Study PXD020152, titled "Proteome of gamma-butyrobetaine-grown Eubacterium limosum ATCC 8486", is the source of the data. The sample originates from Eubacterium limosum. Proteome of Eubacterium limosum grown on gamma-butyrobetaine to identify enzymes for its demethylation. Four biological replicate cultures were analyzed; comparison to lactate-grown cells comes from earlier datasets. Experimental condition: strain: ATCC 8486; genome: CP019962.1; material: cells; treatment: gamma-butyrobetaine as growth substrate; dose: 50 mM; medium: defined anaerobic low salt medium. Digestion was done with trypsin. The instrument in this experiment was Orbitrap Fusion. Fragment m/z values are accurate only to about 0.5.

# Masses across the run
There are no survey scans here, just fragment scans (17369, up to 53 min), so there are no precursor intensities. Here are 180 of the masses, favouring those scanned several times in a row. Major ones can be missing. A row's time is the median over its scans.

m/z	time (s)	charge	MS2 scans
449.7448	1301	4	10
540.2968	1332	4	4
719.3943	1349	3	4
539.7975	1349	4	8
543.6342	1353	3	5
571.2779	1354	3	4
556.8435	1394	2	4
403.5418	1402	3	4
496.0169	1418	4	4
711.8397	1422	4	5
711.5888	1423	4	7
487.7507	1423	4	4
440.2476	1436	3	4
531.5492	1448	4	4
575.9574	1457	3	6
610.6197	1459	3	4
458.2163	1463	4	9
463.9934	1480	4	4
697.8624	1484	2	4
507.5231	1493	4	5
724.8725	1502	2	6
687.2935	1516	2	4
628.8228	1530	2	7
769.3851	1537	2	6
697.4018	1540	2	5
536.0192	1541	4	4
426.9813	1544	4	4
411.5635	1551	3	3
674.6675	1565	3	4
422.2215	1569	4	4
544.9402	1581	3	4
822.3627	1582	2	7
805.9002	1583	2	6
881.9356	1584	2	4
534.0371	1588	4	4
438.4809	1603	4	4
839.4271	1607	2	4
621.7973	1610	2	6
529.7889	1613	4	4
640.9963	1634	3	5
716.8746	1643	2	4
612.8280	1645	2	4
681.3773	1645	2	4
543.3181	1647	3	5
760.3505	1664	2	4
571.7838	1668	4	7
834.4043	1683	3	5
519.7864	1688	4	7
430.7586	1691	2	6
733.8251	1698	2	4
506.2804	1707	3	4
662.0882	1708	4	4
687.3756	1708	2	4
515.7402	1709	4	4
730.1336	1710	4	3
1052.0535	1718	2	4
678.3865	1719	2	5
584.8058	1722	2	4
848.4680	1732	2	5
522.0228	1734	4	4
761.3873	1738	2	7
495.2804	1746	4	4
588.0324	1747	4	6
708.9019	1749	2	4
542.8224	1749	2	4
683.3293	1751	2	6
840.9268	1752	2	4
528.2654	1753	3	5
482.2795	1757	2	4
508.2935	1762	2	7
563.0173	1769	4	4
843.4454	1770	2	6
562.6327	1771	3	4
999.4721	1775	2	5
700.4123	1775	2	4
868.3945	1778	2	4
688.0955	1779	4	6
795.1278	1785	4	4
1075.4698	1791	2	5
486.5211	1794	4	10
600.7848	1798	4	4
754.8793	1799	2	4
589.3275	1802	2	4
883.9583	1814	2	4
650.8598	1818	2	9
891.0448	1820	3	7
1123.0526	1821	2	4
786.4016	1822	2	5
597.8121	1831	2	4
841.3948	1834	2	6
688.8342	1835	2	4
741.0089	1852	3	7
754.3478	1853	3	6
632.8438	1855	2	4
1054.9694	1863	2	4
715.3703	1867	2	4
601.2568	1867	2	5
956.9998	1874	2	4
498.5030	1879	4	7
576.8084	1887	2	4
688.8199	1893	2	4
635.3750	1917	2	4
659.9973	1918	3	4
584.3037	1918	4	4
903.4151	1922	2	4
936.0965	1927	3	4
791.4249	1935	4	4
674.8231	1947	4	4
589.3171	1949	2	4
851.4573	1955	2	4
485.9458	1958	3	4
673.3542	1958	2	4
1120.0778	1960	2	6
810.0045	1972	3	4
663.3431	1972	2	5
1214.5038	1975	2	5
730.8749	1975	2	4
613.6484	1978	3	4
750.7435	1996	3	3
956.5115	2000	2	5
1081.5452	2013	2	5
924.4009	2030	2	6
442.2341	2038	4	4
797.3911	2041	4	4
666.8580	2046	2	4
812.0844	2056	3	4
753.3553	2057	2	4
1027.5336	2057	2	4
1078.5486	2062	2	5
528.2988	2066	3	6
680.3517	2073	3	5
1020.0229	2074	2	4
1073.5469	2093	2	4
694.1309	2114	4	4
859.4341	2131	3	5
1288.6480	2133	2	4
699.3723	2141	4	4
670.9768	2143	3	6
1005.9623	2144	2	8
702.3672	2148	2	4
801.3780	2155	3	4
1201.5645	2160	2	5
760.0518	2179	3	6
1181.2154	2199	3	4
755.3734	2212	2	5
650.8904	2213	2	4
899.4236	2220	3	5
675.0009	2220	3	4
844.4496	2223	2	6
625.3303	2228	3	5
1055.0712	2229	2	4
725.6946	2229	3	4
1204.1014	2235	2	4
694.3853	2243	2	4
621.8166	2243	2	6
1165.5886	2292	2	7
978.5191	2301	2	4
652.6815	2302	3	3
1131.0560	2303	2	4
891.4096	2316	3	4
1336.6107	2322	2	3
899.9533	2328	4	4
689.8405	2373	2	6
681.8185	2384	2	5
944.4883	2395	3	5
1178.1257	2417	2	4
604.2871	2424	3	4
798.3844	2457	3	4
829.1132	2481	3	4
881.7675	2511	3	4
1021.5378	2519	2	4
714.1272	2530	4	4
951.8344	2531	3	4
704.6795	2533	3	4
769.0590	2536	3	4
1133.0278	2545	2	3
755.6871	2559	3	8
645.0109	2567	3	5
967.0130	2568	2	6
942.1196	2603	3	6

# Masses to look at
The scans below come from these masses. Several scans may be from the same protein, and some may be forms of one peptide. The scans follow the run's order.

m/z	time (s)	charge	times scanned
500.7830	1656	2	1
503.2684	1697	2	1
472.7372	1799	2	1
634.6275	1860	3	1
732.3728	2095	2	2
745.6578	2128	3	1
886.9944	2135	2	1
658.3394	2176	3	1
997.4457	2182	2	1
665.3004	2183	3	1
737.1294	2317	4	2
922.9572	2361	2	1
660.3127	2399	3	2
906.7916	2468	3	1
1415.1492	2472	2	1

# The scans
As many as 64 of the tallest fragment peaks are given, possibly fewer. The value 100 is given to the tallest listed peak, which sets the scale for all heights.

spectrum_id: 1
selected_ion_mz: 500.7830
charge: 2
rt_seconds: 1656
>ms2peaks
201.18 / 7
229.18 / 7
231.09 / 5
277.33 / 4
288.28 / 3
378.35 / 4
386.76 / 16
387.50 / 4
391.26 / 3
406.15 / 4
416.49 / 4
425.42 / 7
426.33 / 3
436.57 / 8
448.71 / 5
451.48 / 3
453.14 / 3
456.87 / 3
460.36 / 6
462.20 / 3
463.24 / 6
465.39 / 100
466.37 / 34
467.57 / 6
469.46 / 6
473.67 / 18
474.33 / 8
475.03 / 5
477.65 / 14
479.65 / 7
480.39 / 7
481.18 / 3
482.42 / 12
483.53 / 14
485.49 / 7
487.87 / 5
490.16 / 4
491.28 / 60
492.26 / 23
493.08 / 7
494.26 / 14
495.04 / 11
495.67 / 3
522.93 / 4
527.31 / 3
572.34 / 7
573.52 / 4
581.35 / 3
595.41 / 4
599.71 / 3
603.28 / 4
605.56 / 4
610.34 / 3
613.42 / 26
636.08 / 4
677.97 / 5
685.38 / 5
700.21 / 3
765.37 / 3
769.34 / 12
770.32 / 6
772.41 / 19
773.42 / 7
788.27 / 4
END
Leading candidate: VESLFHIR, probability 0.90
Source protein: Diol dehydratase reactivase subunit alpha (B2M23_06150, A0AAC9QSZ1)
Fragment annotation: 201.18 a2; 229.18 b2; 386.76 y6^2; 425.42 y3; 491.28 precursor-H2O^2; 572.34 y4; 573.52 y4+i; 772.41 y6; 773.42 y6+i

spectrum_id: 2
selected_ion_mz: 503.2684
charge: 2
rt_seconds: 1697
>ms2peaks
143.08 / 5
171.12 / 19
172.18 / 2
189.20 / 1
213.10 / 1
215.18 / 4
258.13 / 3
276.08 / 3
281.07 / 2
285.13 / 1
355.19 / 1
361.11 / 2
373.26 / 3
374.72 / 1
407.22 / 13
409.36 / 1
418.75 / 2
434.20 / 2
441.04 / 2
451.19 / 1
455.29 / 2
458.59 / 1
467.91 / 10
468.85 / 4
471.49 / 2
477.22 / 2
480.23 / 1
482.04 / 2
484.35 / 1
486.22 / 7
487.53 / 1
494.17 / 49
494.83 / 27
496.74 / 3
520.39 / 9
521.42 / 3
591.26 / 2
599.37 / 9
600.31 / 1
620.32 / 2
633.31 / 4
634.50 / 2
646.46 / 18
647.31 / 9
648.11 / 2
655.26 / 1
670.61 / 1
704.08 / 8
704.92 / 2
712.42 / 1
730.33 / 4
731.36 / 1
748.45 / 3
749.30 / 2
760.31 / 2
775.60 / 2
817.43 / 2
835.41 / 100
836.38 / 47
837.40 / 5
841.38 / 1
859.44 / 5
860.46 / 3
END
Leading candidate: AVSDLLMEK, probability 0.99
Source protein: Aminotransferase class I/II-fold pyridoxal phosphate-dependent enzyme (B2M23_15610, A0AAC9QWJ9)
Fragment annotation: 143.08 a2; 171.12 b2; 276.08 y2; 373.26 b4; 407.22 y3; 467.91 y8^2; 486.22 b5; 494.17 precursor-H2O^2; 520.39 y4; 521.42 y4+i; 599.37 b6; 600.31 b6+i; 633.31 y5; 634.50 y5+i; 748.45 y6; 749.30 y6+i; 835.41 y7; 836.38 y7+i; 859.44 b8; 860.46 b8+i

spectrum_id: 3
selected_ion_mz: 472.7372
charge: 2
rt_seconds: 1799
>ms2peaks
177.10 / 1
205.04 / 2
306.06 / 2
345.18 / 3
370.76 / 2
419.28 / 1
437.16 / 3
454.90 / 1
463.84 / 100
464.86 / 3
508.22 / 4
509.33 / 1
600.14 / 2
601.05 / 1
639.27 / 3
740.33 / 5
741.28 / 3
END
Leading candidate: GFTMYGLR, probability 0.99
Source protein: Aminotransferase class I/II-fold pyridoxal phosphate-dependent enzyme (B2M23_15610, A0AAC9QWJ9)
Fragment annotation: 177.10 a2; 205.04 b2; 306.06 b3; 345.18 y3; 370.76 y6^2; 437.16 b4; 463.84 precursor-H2O^2; 508.22 y4; 509.33 y4+i; 600.14 b5; 740.33 y6; 741.28 y6+i

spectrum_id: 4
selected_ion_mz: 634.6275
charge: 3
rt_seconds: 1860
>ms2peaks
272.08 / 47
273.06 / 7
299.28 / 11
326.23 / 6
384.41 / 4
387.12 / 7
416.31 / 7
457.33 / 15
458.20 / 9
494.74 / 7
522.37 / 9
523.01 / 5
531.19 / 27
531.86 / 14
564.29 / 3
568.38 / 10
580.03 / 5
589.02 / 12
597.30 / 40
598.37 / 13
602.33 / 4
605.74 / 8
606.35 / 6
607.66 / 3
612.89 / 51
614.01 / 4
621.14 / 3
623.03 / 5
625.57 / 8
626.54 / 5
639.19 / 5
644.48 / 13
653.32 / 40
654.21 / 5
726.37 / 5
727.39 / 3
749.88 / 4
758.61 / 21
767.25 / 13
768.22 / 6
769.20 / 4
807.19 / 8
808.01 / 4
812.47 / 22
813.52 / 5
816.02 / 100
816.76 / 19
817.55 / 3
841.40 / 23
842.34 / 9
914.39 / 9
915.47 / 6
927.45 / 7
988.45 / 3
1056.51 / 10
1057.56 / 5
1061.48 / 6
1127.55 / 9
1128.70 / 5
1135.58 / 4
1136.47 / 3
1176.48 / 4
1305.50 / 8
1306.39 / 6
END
Leading candidate: HEDGTVQFFDEPLDPR, probability 0.99
Source protein: Diol dehydratase reactivase subunit alpha (B2M23_06150, A0AAC9QSZ1)
Fragment annotation: 272.08 y2; 299.28 y5^2; 387.12 y3; 494.74 y8^2; 522.37 b9-H2O^2; 531.19 b9^2; 568.38 y9^2; 589.02 b10^2; 597.30 y5; 598.37 y5+i; 621.14 b6-H2O; 639.19 b6; 644.48 b11-H2O^2; 653.32 b11^2; 726.37 y6; 758.61 b13^2; 767.25 b7; 768.22 b7+i; 816.02 b14^2; 841.40 y7; 842.34 y7+i; 914.39 b8; 915.47 b8+i; 988.45 y8; 1061.48 b9; 1135.58 y9; 1136.47 y9+i; 1176.48 b10; 1305.50 b11; 1306.39 b11+i

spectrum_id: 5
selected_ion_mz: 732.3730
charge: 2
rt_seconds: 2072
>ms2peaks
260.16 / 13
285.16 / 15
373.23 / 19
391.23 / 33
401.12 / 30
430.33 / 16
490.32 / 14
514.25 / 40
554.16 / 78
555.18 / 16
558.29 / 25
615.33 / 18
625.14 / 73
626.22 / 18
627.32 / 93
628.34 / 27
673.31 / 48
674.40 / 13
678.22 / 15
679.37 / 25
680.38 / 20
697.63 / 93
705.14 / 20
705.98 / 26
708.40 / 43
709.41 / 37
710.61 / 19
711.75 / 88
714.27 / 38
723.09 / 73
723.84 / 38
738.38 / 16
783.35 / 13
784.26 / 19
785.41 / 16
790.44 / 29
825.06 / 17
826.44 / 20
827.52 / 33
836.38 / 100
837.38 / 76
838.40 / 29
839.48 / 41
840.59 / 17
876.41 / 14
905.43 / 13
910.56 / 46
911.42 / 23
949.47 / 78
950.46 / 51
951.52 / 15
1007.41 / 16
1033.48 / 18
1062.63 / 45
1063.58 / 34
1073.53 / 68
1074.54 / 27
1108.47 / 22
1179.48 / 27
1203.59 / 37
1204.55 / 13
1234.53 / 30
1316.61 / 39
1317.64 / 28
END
Leading candidate: NAVATGLVLAYGEGE, probability 0.99
Source protein: Diol dehydratase reactivase subunit alpha (B2M23_06150, A0AAC9QSZ1)
Fragment annotation: 285.16 b3; 391.23 y4; 514.25 b6; 554.16 y5; 555.18 y5+i; 625.14 y6; 626.22 y6+i; 627.32 b7; 628.34 b7+i; 708.40 b8-H2O; 723.09 precursor-H2O^2; 738.38 y7; 837.38 y8; 838.40 y8+i; 839.48 b9; 840.59 b9+i; 910.56 b10; 911.42 b10+i; 950.46 y9; 951.52 y9+i; 1007.41 y10; 1073.53 b11; 1074.54 b11+i; 1108.47 y11; 1179.48 y12; 1316.61 b14; 1317.64 b14+i

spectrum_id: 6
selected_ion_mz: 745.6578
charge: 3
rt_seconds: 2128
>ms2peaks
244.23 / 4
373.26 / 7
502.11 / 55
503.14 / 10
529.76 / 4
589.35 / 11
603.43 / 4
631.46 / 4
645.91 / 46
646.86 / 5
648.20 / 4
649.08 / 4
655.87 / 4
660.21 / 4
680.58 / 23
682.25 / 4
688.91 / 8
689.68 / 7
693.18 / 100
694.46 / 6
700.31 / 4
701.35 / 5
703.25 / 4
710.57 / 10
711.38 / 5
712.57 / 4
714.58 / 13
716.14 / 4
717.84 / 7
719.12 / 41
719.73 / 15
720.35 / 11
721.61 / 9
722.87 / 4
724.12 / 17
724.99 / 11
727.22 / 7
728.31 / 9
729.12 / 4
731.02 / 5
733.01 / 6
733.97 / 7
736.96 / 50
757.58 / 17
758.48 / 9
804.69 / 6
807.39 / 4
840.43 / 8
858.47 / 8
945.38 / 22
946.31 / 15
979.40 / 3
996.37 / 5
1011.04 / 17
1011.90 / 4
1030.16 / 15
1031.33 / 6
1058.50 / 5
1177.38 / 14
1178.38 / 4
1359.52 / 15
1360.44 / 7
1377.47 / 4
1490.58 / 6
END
Leading candidate: LC[+57.0215]NYC[+57.0215]DGFFISIPC[+57.0215]EDPK, probability 0.90
Source protein: Aminotransferase class I/II-fold pyridoxal phosphate-dependent enzyme (B2M23_15610, A0AAC9QWJ9)
Fragment annotation: 244.23 y2; 373.26 y6^2; 529.76 y9^2; 589.35 b9^2; 603.43 y10^2; 645.91 b10^2; 648.20 y5; 680.58 b11-H2O^2; 693.18 b5-H2O; 727.22 y6-H2O; 728.31 y6-NH3; 729.12 y6-NH3+i; 736.96 b12-H2O^2; 840.43 y7-H2O; 858.47 y7; 945.38 y8; 946.31 y8+i; 996.37 b16^2; 1030.16 b8; 1031.33 b8+i; 1058.50 y9; 1177.38 b9; 1178.38 b9+i; 1359.52 b11-H2O; 1377.47 b11; 1490.58 b12

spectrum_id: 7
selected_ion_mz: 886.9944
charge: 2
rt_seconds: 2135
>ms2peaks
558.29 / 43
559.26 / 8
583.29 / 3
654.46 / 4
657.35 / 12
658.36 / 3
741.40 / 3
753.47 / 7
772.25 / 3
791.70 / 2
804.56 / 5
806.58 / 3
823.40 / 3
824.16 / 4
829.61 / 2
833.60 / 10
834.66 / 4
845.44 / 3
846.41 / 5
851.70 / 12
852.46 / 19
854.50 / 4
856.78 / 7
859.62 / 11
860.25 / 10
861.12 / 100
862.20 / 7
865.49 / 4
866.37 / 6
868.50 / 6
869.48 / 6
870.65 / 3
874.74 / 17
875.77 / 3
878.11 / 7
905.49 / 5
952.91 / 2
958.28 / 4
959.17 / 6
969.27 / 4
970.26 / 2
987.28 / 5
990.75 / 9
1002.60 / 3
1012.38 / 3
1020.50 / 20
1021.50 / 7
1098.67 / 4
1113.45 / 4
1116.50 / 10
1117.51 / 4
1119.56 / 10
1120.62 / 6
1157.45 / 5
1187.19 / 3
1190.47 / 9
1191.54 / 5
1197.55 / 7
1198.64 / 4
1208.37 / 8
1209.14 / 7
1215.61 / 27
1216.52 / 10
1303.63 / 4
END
Leading candidate: IQDLLAVDTFVPQSVK, probability 0.99
Source protein: Diol dehydratase reactivase subunit alpha (B2M23_06150, A0AAC9QSZ1)
Fragment annotation: 558.29 y5; 559.26 y5+i; 583.29 b5; 654.46 b6; 657.35 y6; 658.36 y6+i; 753.47 b7; 804.56 y7; 868.50 b8; 905.49 y8; 1020.50 y9; 1021.50 y9+i; 1116.50 b10; 1117.51 b10+i; 1119.56 y10; 1120.62 y10+i; 1190.47 y11; 1191.54 y11+i; 1197.55 b11-H2O; 1215.61 b11; 1216.52 b11+i; 1303.63 y12

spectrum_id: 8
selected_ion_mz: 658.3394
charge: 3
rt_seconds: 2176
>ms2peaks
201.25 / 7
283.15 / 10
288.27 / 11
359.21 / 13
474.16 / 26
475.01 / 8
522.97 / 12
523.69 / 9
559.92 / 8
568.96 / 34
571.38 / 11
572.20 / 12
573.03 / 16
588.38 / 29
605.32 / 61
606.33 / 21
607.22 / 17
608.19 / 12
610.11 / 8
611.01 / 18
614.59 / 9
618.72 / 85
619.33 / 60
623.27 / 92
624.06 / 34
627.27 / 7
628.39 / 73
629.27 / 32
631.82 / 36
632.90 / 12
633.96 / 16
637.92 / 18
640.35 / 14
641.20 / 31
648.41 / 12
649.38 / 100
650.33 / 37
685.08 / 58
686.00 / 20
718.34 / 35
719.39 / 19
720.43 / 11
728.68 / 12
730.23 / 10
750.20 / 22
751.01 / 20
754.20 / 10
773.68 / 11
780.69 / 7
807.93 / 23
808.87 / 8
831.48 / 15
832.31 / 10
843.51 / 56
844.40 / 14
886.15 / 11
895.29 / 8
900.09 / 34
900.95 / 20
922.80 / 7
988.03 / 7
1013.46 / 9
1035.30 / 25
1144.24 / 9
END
Leading candidate: KAEVNVDEGAEIIMDAIR, probability 0.99
Source protein: Diol dehydratase reactivase subunit alpha (B2M23_06150, A0AAC9QSZ1)
Fragment annotation: 288.27 y2; 359.21 y3; 474.16 y4; 475.01 y4+i; 572.20 b11^2; 605.32 y5; 606.33 y5+i; 619.33 b12-H2O^2; 623.27 b6-H2O; 628.39 b12^2; 641.20 b6; 685.08 b13^2; 718.34 y6; 719.39 y6+i; 750.20 b14^2; 773.68 y14^2; 807.93 b15^2; 831.48 y7; 832.31 y7+i; 843.51 b16^2; 900.09 b17^2; 922.80 y17^2; 1013.46 b10

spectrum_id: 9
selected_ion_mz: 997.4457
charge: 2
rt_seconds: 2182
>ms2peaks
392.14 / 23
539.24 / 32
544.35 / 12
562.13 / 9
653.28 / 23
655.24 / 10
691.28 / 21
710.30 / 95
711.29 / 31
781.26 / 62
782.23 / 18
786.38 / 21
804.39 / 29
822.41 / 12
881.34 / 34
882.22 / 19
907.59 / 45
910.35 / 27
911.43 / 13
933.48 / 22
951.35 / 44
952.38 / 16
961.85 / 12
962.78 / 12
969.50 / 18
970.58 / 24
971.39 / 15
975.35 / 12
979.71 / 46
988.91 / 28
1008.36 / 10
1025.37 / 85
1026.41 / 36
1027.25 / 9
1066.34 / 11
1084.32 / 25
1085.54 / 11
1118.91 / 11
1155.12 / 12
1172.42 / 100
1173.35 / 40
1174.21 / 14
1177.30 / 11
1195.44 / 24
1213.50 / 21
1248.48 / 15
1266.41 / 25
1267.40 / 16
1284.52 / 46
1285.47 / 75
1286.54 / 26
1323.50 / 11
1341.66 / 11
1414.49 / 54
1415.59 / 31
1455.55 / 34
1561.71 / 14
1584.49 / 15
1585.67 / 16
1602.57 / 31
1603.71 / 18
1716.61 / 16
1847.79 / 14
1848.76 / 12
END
Leading candidate: ETTTFELFDEAGNFNMK, probability 0.99
Source protein: Aminotransferase class I/II-fold pyridoxal phosphate-dependent enzyme (B2M23_15610, A0AAC9QWJ9)
Fragment annotation: 392.14 y3; 539.24 y4; 562.13 b5-H2O; 653.28 y5; 691.28 b6-H2O; 710.30 y6; 711.29 y6+i; 781.26 y7; 782.23 y7+i; 804.39 b7-H2O; 822.41 b7; 910.35 y8; 911.43 y8+i; 951.35 b8-H2O; 952.38 b8-H2O+i; 969.50 b8; 1008.36 y9-NH3; 1025.37 y9; 1026.41 y9+i; 1066.34 b9-H2O; 1084.32 b9; 1172.42 y10; 1173.35 y10+i; 1195.44 b10-H2O; 1213.50 b10; 1266.41 b11-H2O; 1267.40 b11-H2O+i; 1284.52 b11; 1285.47 y11; 1286.54 y11+i; 1323.50 b12-H2O; 1414.49 y12; 1415.59 y12+i; 1455.55 b13; 1561.71 y13; 1585.67 b14-NH3; 1602.57 b14; 1603.71 b14+i; 1716.61 b15; 1847.79 b16 or y16-NH3

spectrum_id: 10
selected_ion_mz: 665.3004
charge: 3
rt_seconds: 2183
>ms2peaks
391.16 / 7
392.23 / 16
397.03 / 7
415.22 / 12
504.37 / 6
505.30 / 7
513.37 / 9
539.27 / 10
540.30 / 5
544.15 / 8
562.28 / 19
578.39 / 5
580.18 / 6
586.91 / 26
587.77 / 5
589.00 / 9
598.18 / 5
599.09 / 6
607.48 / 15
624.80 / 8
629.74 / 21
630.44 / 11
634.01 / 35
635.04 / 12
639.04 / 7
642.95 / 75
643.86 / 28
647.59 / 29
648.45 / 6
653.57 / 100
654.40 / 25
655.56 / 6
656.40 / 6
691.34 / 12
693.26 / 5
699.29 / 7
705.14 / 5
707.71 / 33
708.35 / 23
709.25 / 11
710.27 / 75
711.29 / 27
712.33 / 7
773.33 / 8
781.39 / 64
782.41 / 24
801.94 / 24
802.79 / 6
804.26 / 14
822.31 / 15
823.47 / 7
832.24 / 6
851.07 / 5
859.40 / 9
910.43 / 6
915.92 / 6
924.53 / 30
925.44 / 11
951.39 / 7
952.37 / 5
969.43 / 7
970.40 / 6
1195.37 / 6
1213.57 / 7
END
The same neutral mass as scan 9, at another charge and at about the same time. Recurring here: scan 9's b8, b10, y3, y4, y5, y6, y7 and y8.
Leading candidate: ETTTFELFDEAGNFNMK, probability 0.99
Source protein: Aminotransferase class I/II-fold pyridoxal phosphate-dependent enzyme (B2M23_15610, A0AAC9QWJ9)
Fragment annotation: 391.16 y7^2; 392.23 y3; 415.22 b4-H2O; 513.37 y9^2; 539.27 y4; 540.30 y4+i; 562.28 b5-H2O; 580.18 b5; 586.91 y10^2; 607.48 b10^2; 634.01 b11-H2O^2; 642.95 b11^2; 653.57 y5; 654.40 y5+i; 691.34 b6-H2O; 707.71 y12^2; 710.27 y6; 711.29 y6+i; 781.39 y7; 782.41 y7+i; 801.94 b14^2; 804.26 b7-H2O; 822.31 b7; 823.47 b7+i; 910.43 y8; 969.43 b8; 1213.57 b10

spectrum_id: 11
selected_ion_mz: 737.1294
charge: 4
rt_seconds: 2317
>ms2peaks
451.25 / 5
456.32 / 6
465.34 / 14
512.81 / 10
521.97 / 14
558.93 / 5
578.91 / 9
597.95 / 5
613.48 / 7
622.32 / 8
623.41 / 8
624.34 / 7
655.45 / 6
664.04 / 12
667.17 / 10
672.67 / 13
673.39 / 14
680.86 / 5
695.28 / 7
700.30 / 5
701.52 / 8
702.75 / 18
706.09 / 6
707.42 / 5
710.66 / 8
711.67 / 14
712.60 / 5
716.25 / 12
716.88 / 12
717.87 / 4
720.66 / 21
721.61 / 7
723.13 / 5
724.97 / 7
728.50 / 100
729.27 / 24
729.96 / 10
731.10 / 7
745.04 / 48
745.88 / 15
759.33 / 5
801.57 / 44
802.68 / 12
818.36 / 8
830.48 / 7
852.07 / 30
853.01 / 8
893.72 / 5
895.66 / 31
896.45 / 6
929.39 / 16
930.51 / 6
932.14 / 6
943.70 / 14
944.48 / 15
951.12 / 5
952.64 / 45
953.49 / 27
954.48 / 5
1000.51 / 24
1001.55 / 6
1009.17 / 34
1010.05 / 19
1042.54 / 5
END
Leading candidate: TKELGTEAVINSTIGALMDDHGDLVAFK, probability 0.90
Source protein: Aminotransferase class I/II-fold pyridoxal phosphate-dependent enzyme (B2M23_15610, A0AAC9QWJ9)
Fragment annotation: 465.34 b9^2; 521.97 b10^2; 578.91 b11^2; 745.04 y14^2; 759.33 b7; 801.57 y15^2; 830.48 b8; 852.07 y16^2; 895.66 y17^2; 929.39 b9; 930.51 b9+i; 952.64 y18^2; 1009.17 y19^2; 1042.54 b10

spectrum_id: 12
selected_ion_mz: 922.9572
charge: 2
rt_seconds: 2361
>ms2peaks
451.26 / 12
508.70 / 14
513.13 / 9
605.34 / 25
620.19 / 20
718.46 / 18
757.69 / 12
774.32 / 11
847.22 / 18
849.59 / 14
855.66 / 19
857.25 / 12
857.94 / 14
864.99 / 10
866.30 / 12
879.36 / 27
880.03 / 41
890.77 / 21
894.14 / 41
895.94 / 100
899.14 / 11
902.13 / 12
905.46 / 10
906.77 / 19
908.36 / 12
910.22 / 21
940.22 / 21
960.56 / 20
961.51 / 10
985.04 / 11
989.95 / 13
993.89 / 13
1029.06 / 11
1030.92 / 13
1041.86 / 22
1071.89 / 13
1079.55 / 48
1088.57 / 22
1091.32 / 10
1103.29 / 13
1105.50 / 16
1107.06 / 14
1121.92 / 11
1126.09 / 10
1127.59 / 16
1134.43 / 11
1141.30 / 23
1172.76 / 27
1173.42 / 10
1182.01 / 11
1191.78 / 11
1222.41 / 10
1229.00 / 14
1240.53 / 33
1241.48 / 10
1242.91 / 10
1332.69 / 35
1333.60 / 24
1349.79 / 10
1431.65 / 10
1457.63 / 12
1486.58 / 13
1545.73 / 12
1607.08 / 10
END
Leading candidate: AEVNVDEGAEIIMDAIR, probability 0.99
Source protein: Diol dehydratase reactivase subunit alpha (B2M23_06150, A0AAC9QSZ1)
Fragment annotation: 605.34 y5; 718.46 y6; 960.56 y8; 961.51 y8+i; 1088.57 y10; 1127.59 b11; 1240.53 b12; 1241.48 b12+i; 1332.69 y12; 1333.60 y12+i; 1431.65 y13; 1486.58 b14; 1545.73 y14

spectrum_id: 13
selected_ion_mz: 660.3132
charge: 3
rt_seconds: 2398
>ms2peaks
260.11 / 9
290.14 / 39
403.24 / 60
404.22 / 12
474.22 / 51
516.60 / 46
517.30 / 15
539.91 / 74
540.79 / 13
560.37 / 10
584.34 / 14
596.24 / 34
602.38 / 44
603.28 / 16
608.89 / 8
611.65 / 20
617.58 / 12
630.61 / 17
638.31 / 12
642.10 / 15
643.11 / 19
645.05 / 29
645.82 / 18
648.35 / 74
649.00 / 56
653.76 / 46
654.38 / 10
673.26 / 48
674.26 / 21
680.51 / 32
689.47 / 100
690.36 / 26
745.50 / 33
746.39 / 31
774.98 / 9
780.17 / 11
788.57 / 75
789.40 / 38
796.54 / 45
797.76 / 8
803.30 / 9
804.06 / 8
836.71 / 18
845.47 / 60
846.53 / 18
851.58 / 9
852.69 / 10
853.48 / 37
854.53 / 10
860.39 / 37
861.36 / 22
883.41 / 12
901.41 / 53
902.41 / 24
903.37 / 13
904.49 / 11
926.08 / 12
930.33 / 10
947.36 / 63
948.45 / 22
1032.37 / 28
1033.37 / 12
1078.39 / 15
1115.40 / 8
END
Leading candidate: GAMQTLADIMSDDNLLDR, probability 0.99
Source protein: Aminotransferase class I/II-fold pyridoxal phosphate-dependent enzyme (B2M23_15610, A0AAC9QWJ9)
Fragment annotation: 260.11 b3; 290.14 y2; 403.24 y3; 404.22 y3+i; 474.22 y8^2; 516.60 b10^2 or y4; 539.91 y9^2; 560.37 b11^2; 584.34 b6-H2O; 596.24 y10^2; 602.38 b6; 603.28 b6+i; 608.89 b12-H2O^2; 653.76 y11^2; 673.26 b7; 674.26 b7+i; 689.47 y12^2; 745.50 y6; 796.54 y14^2; 845.47 b16^2; 860.39 y7; 861.36 y7+i; 883.41 b9-H2O; 901.41 b9; 902.41 b9+i; 926.08 y16^2; 930.33 y8-NH3; 947.36 y8; 948.45 y8+i; 1032.37 b10; 1033.37 b10+i; 1078.39 y9

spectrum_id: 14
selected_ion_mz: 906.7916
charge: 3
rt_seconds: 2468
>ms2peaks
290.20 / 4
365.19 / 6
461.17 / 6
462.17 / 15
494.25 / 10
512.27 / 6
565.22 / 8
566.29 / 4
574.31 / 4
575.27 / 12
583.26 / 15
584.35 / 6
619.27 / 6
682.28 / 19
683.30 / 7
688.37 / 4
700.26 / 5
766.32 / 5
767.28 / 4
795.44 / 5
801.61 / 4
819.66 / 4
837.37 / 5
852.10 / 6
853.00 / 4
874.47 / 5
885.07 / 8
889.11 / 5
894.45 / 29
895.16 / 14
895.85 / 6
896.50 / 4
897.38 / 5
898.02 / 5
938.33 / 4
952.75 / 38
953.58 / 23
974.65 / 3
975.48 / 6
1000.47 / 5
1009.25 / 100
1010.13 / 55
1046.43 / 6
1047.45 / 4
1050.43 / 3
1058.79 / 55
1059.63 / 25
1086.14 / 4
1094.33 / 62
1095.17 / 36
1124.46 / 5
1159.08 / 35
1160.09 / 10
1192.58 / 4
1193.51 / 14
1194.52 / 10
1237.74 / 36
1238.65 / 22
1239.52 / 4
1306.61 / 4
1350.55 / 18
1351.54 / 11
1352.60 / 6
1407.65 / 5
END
Leading candidate: ELGTEAVINSTIGALMDDHGDLVAFK with an M+2 precursor, probability 0.90
Source protein: Aminotransferase class I/II-fold pyridoxal phosphate-dependent enzyme (B2M23_15610, A0AAC9QWJ9)
Fragment annotation: 365.19 y3; 512.27 b5-H2O; 583.26 b6-H2O; 584.35 b6-H2O+i; 682.28 b7-H2O; 683.30 b7-H2O+i; 700.26 b7; 795.44 b8-H2O; 852.10 y16^2; 895.16 y17^2; 952.75 y18^2; 1009.25 y19^2; 1058.79 y20^2; 1094.33 y21^2; 1159.08 y22^2; 1237.74 y24^2

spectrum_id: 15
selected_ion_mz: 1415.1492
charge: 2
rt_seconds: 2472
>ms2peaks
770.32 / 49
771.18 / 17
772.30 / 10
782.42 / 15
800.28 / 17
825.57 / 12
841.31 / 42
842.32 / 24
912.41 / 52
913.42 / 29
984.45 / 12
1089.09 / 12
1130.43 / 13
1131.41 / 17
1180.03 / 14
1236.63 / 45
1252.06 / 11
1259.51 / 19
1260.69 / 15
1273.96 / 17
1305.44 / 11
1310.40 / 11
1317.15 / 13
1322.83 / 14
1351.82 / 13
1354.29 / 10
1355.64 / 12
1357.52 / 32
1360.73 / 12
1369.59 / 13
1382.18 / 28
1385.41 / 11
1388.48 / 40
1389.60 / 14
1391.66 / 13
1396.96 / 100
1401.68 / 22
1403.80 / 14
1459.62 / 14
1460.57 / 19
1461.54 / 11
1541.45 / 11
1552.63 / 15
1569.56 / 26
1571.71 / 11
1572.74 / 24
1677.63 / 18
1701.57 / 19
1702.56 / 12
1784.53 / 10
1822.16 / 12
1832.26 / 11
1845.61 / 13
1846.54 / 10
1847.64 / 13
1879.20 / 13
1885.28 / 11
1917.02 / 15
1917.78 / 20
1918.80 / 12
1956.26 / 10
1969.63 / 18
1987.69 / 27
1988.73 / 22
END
Leading candidate: N[+0.9840]GAIIC[+57.0215]VAPTEEIAEEFAAAC[+57.0215]AYSNR with an M+1 precursor, probability 0.90
Source protein: Aminotransferase class I/II-fold pyridoxal phosphate-dependent enzyme (B2M23_15610, A0AAC9QWJ9)
Fragment annotation: 770.32 y6; 771.18 y6+i; 782.42 b8-H2O; 800.28 b8; 841.31 y7; 842.32 y7+i; 912.41 y8; 913.42 y8+i; 1130.43 y10; 1180.03 y21^2; 1236.63 y22^2; 1259.51 y11; 1260.69 y11+i; 1357.52 y25^2; 1369.59 b13; 1388.48 y12; 1389.60 y12+i; 1459.62 y13; 1552.63 b15-NH3; 1569.56 b15; 1572.74 y14; 1701.57 y15; 1702.56 y15+i; 1845.61 b17; 1846.54 b17+i; 1917.02 b18; 1987.69 b19; 1988.73 b19+i

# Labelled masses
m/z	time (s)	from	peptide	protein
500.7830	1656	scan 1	VESLFHIR	Diol dehydratase reactivase subunit alpha (A0AAC9QSZ1)
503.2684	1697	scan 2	AVSDLLMEK	Aminotransferase class I/II-fold pyridoxal phosphate-dependent enzyme (A0AAC9QWJ9)
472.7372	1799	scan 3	GFTMYGLR	Aminotransferase class I/II-fold pyridoxal phosphate-dependent enzyme (A0AAC9QWJ9)
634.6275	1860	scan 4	HEDGTVQFFDEPLDPR	Diol dehydratase reactivase subunit alpha (A0AAC9QSZ1)
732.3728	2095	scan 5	NAVATGLVLAYGEGE	Diol dehydratase reactivase subunit alpha (A0AAC9QSZ1)
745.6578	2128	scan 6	LC[+57.0215]NYC[+57.0215]DGFFISIPC[+57.0215]EDPK	Aminotransferase class I/II-fold pyridoxal phosphate-dependent enzyme (A0AAC9QWJ9)
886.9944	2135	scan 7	IQDLLAVDTFVPQSVK	Diol dehydratase reactivase subunit alpha (A0AAC9QSZ1)
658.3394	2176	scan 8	KAEVNVDEGAEIIMDAIR	Diol dehydratase reactivase subunit alpha (A0AAC9QSZ1)
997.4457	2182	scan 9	ETTTFELFDEAGNFNMK	Aminotransferase class I/II-fold pyridoxal phosphate-dependent enzyme (A0AAC9QWJ9)
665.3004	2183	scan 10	ETTTFELFDEAGNFNMK	Aminotransferase class I/II-fold pyridoxal phosphate-dependent enzyme (A0AAC9QWJ9)
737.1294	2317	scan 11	TKELGTEAVINSTIGALMDDHGDLVAFK	Aminotransferase class I/II-fold pyridoxal phosphate-dependent enzyme (A0AAC9QWJ9)
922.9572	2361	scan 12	AEVNVDEGAEIIMDAIR	Diol dehydratase reactivase subunit alpha (A0AAC9QSZ1)
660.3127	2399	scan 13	GAMQTLADIMSDDNLLDR	Aminotransferase class I/II-fold pyridoxal phosphate-dependent enzyme (A0AAC9QWJ9)
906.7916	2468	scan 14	ELGTEAVINSTIGALMDDHGDLVAFK with an M+2 precursor	Aminotransferase class I/II-fold pyridoxal phosphate-dependent enzyme (A0AAC9QWJ9)
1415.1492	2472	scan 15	N[+0.9840]GAIIC[+57.0215]VAPTEEIAEEFAAAC[+57.0215]AYSNR with an M+1 precursor	Aminotransferase class I/II-fold pyridoxal phosphate-dependent enzyme (A0AAC9QWJ9)

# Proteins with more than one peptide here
- Scans 1, 4, 5, 7, 8 and 12: 6 peptides of Diol dehydratase reactivase subunit alpha (B2M23_06150, A0AAC9QSZ1). These scans cover residues 270-287, 327-342, 467-490 and 590-604 of its 604 residues.
- Scans 2, 3, 6, 9, 10, 11, 13, 14 and 15: 8 peptides of Aminotransferase class I/II-fold pyridoxal phosphate-dependent enzyme (B2M23_15610, A0AAC9QWJ9). These scans cover residues 29-56, 146-162, 261-294, 303-320 and 350-376 of its 416 residues.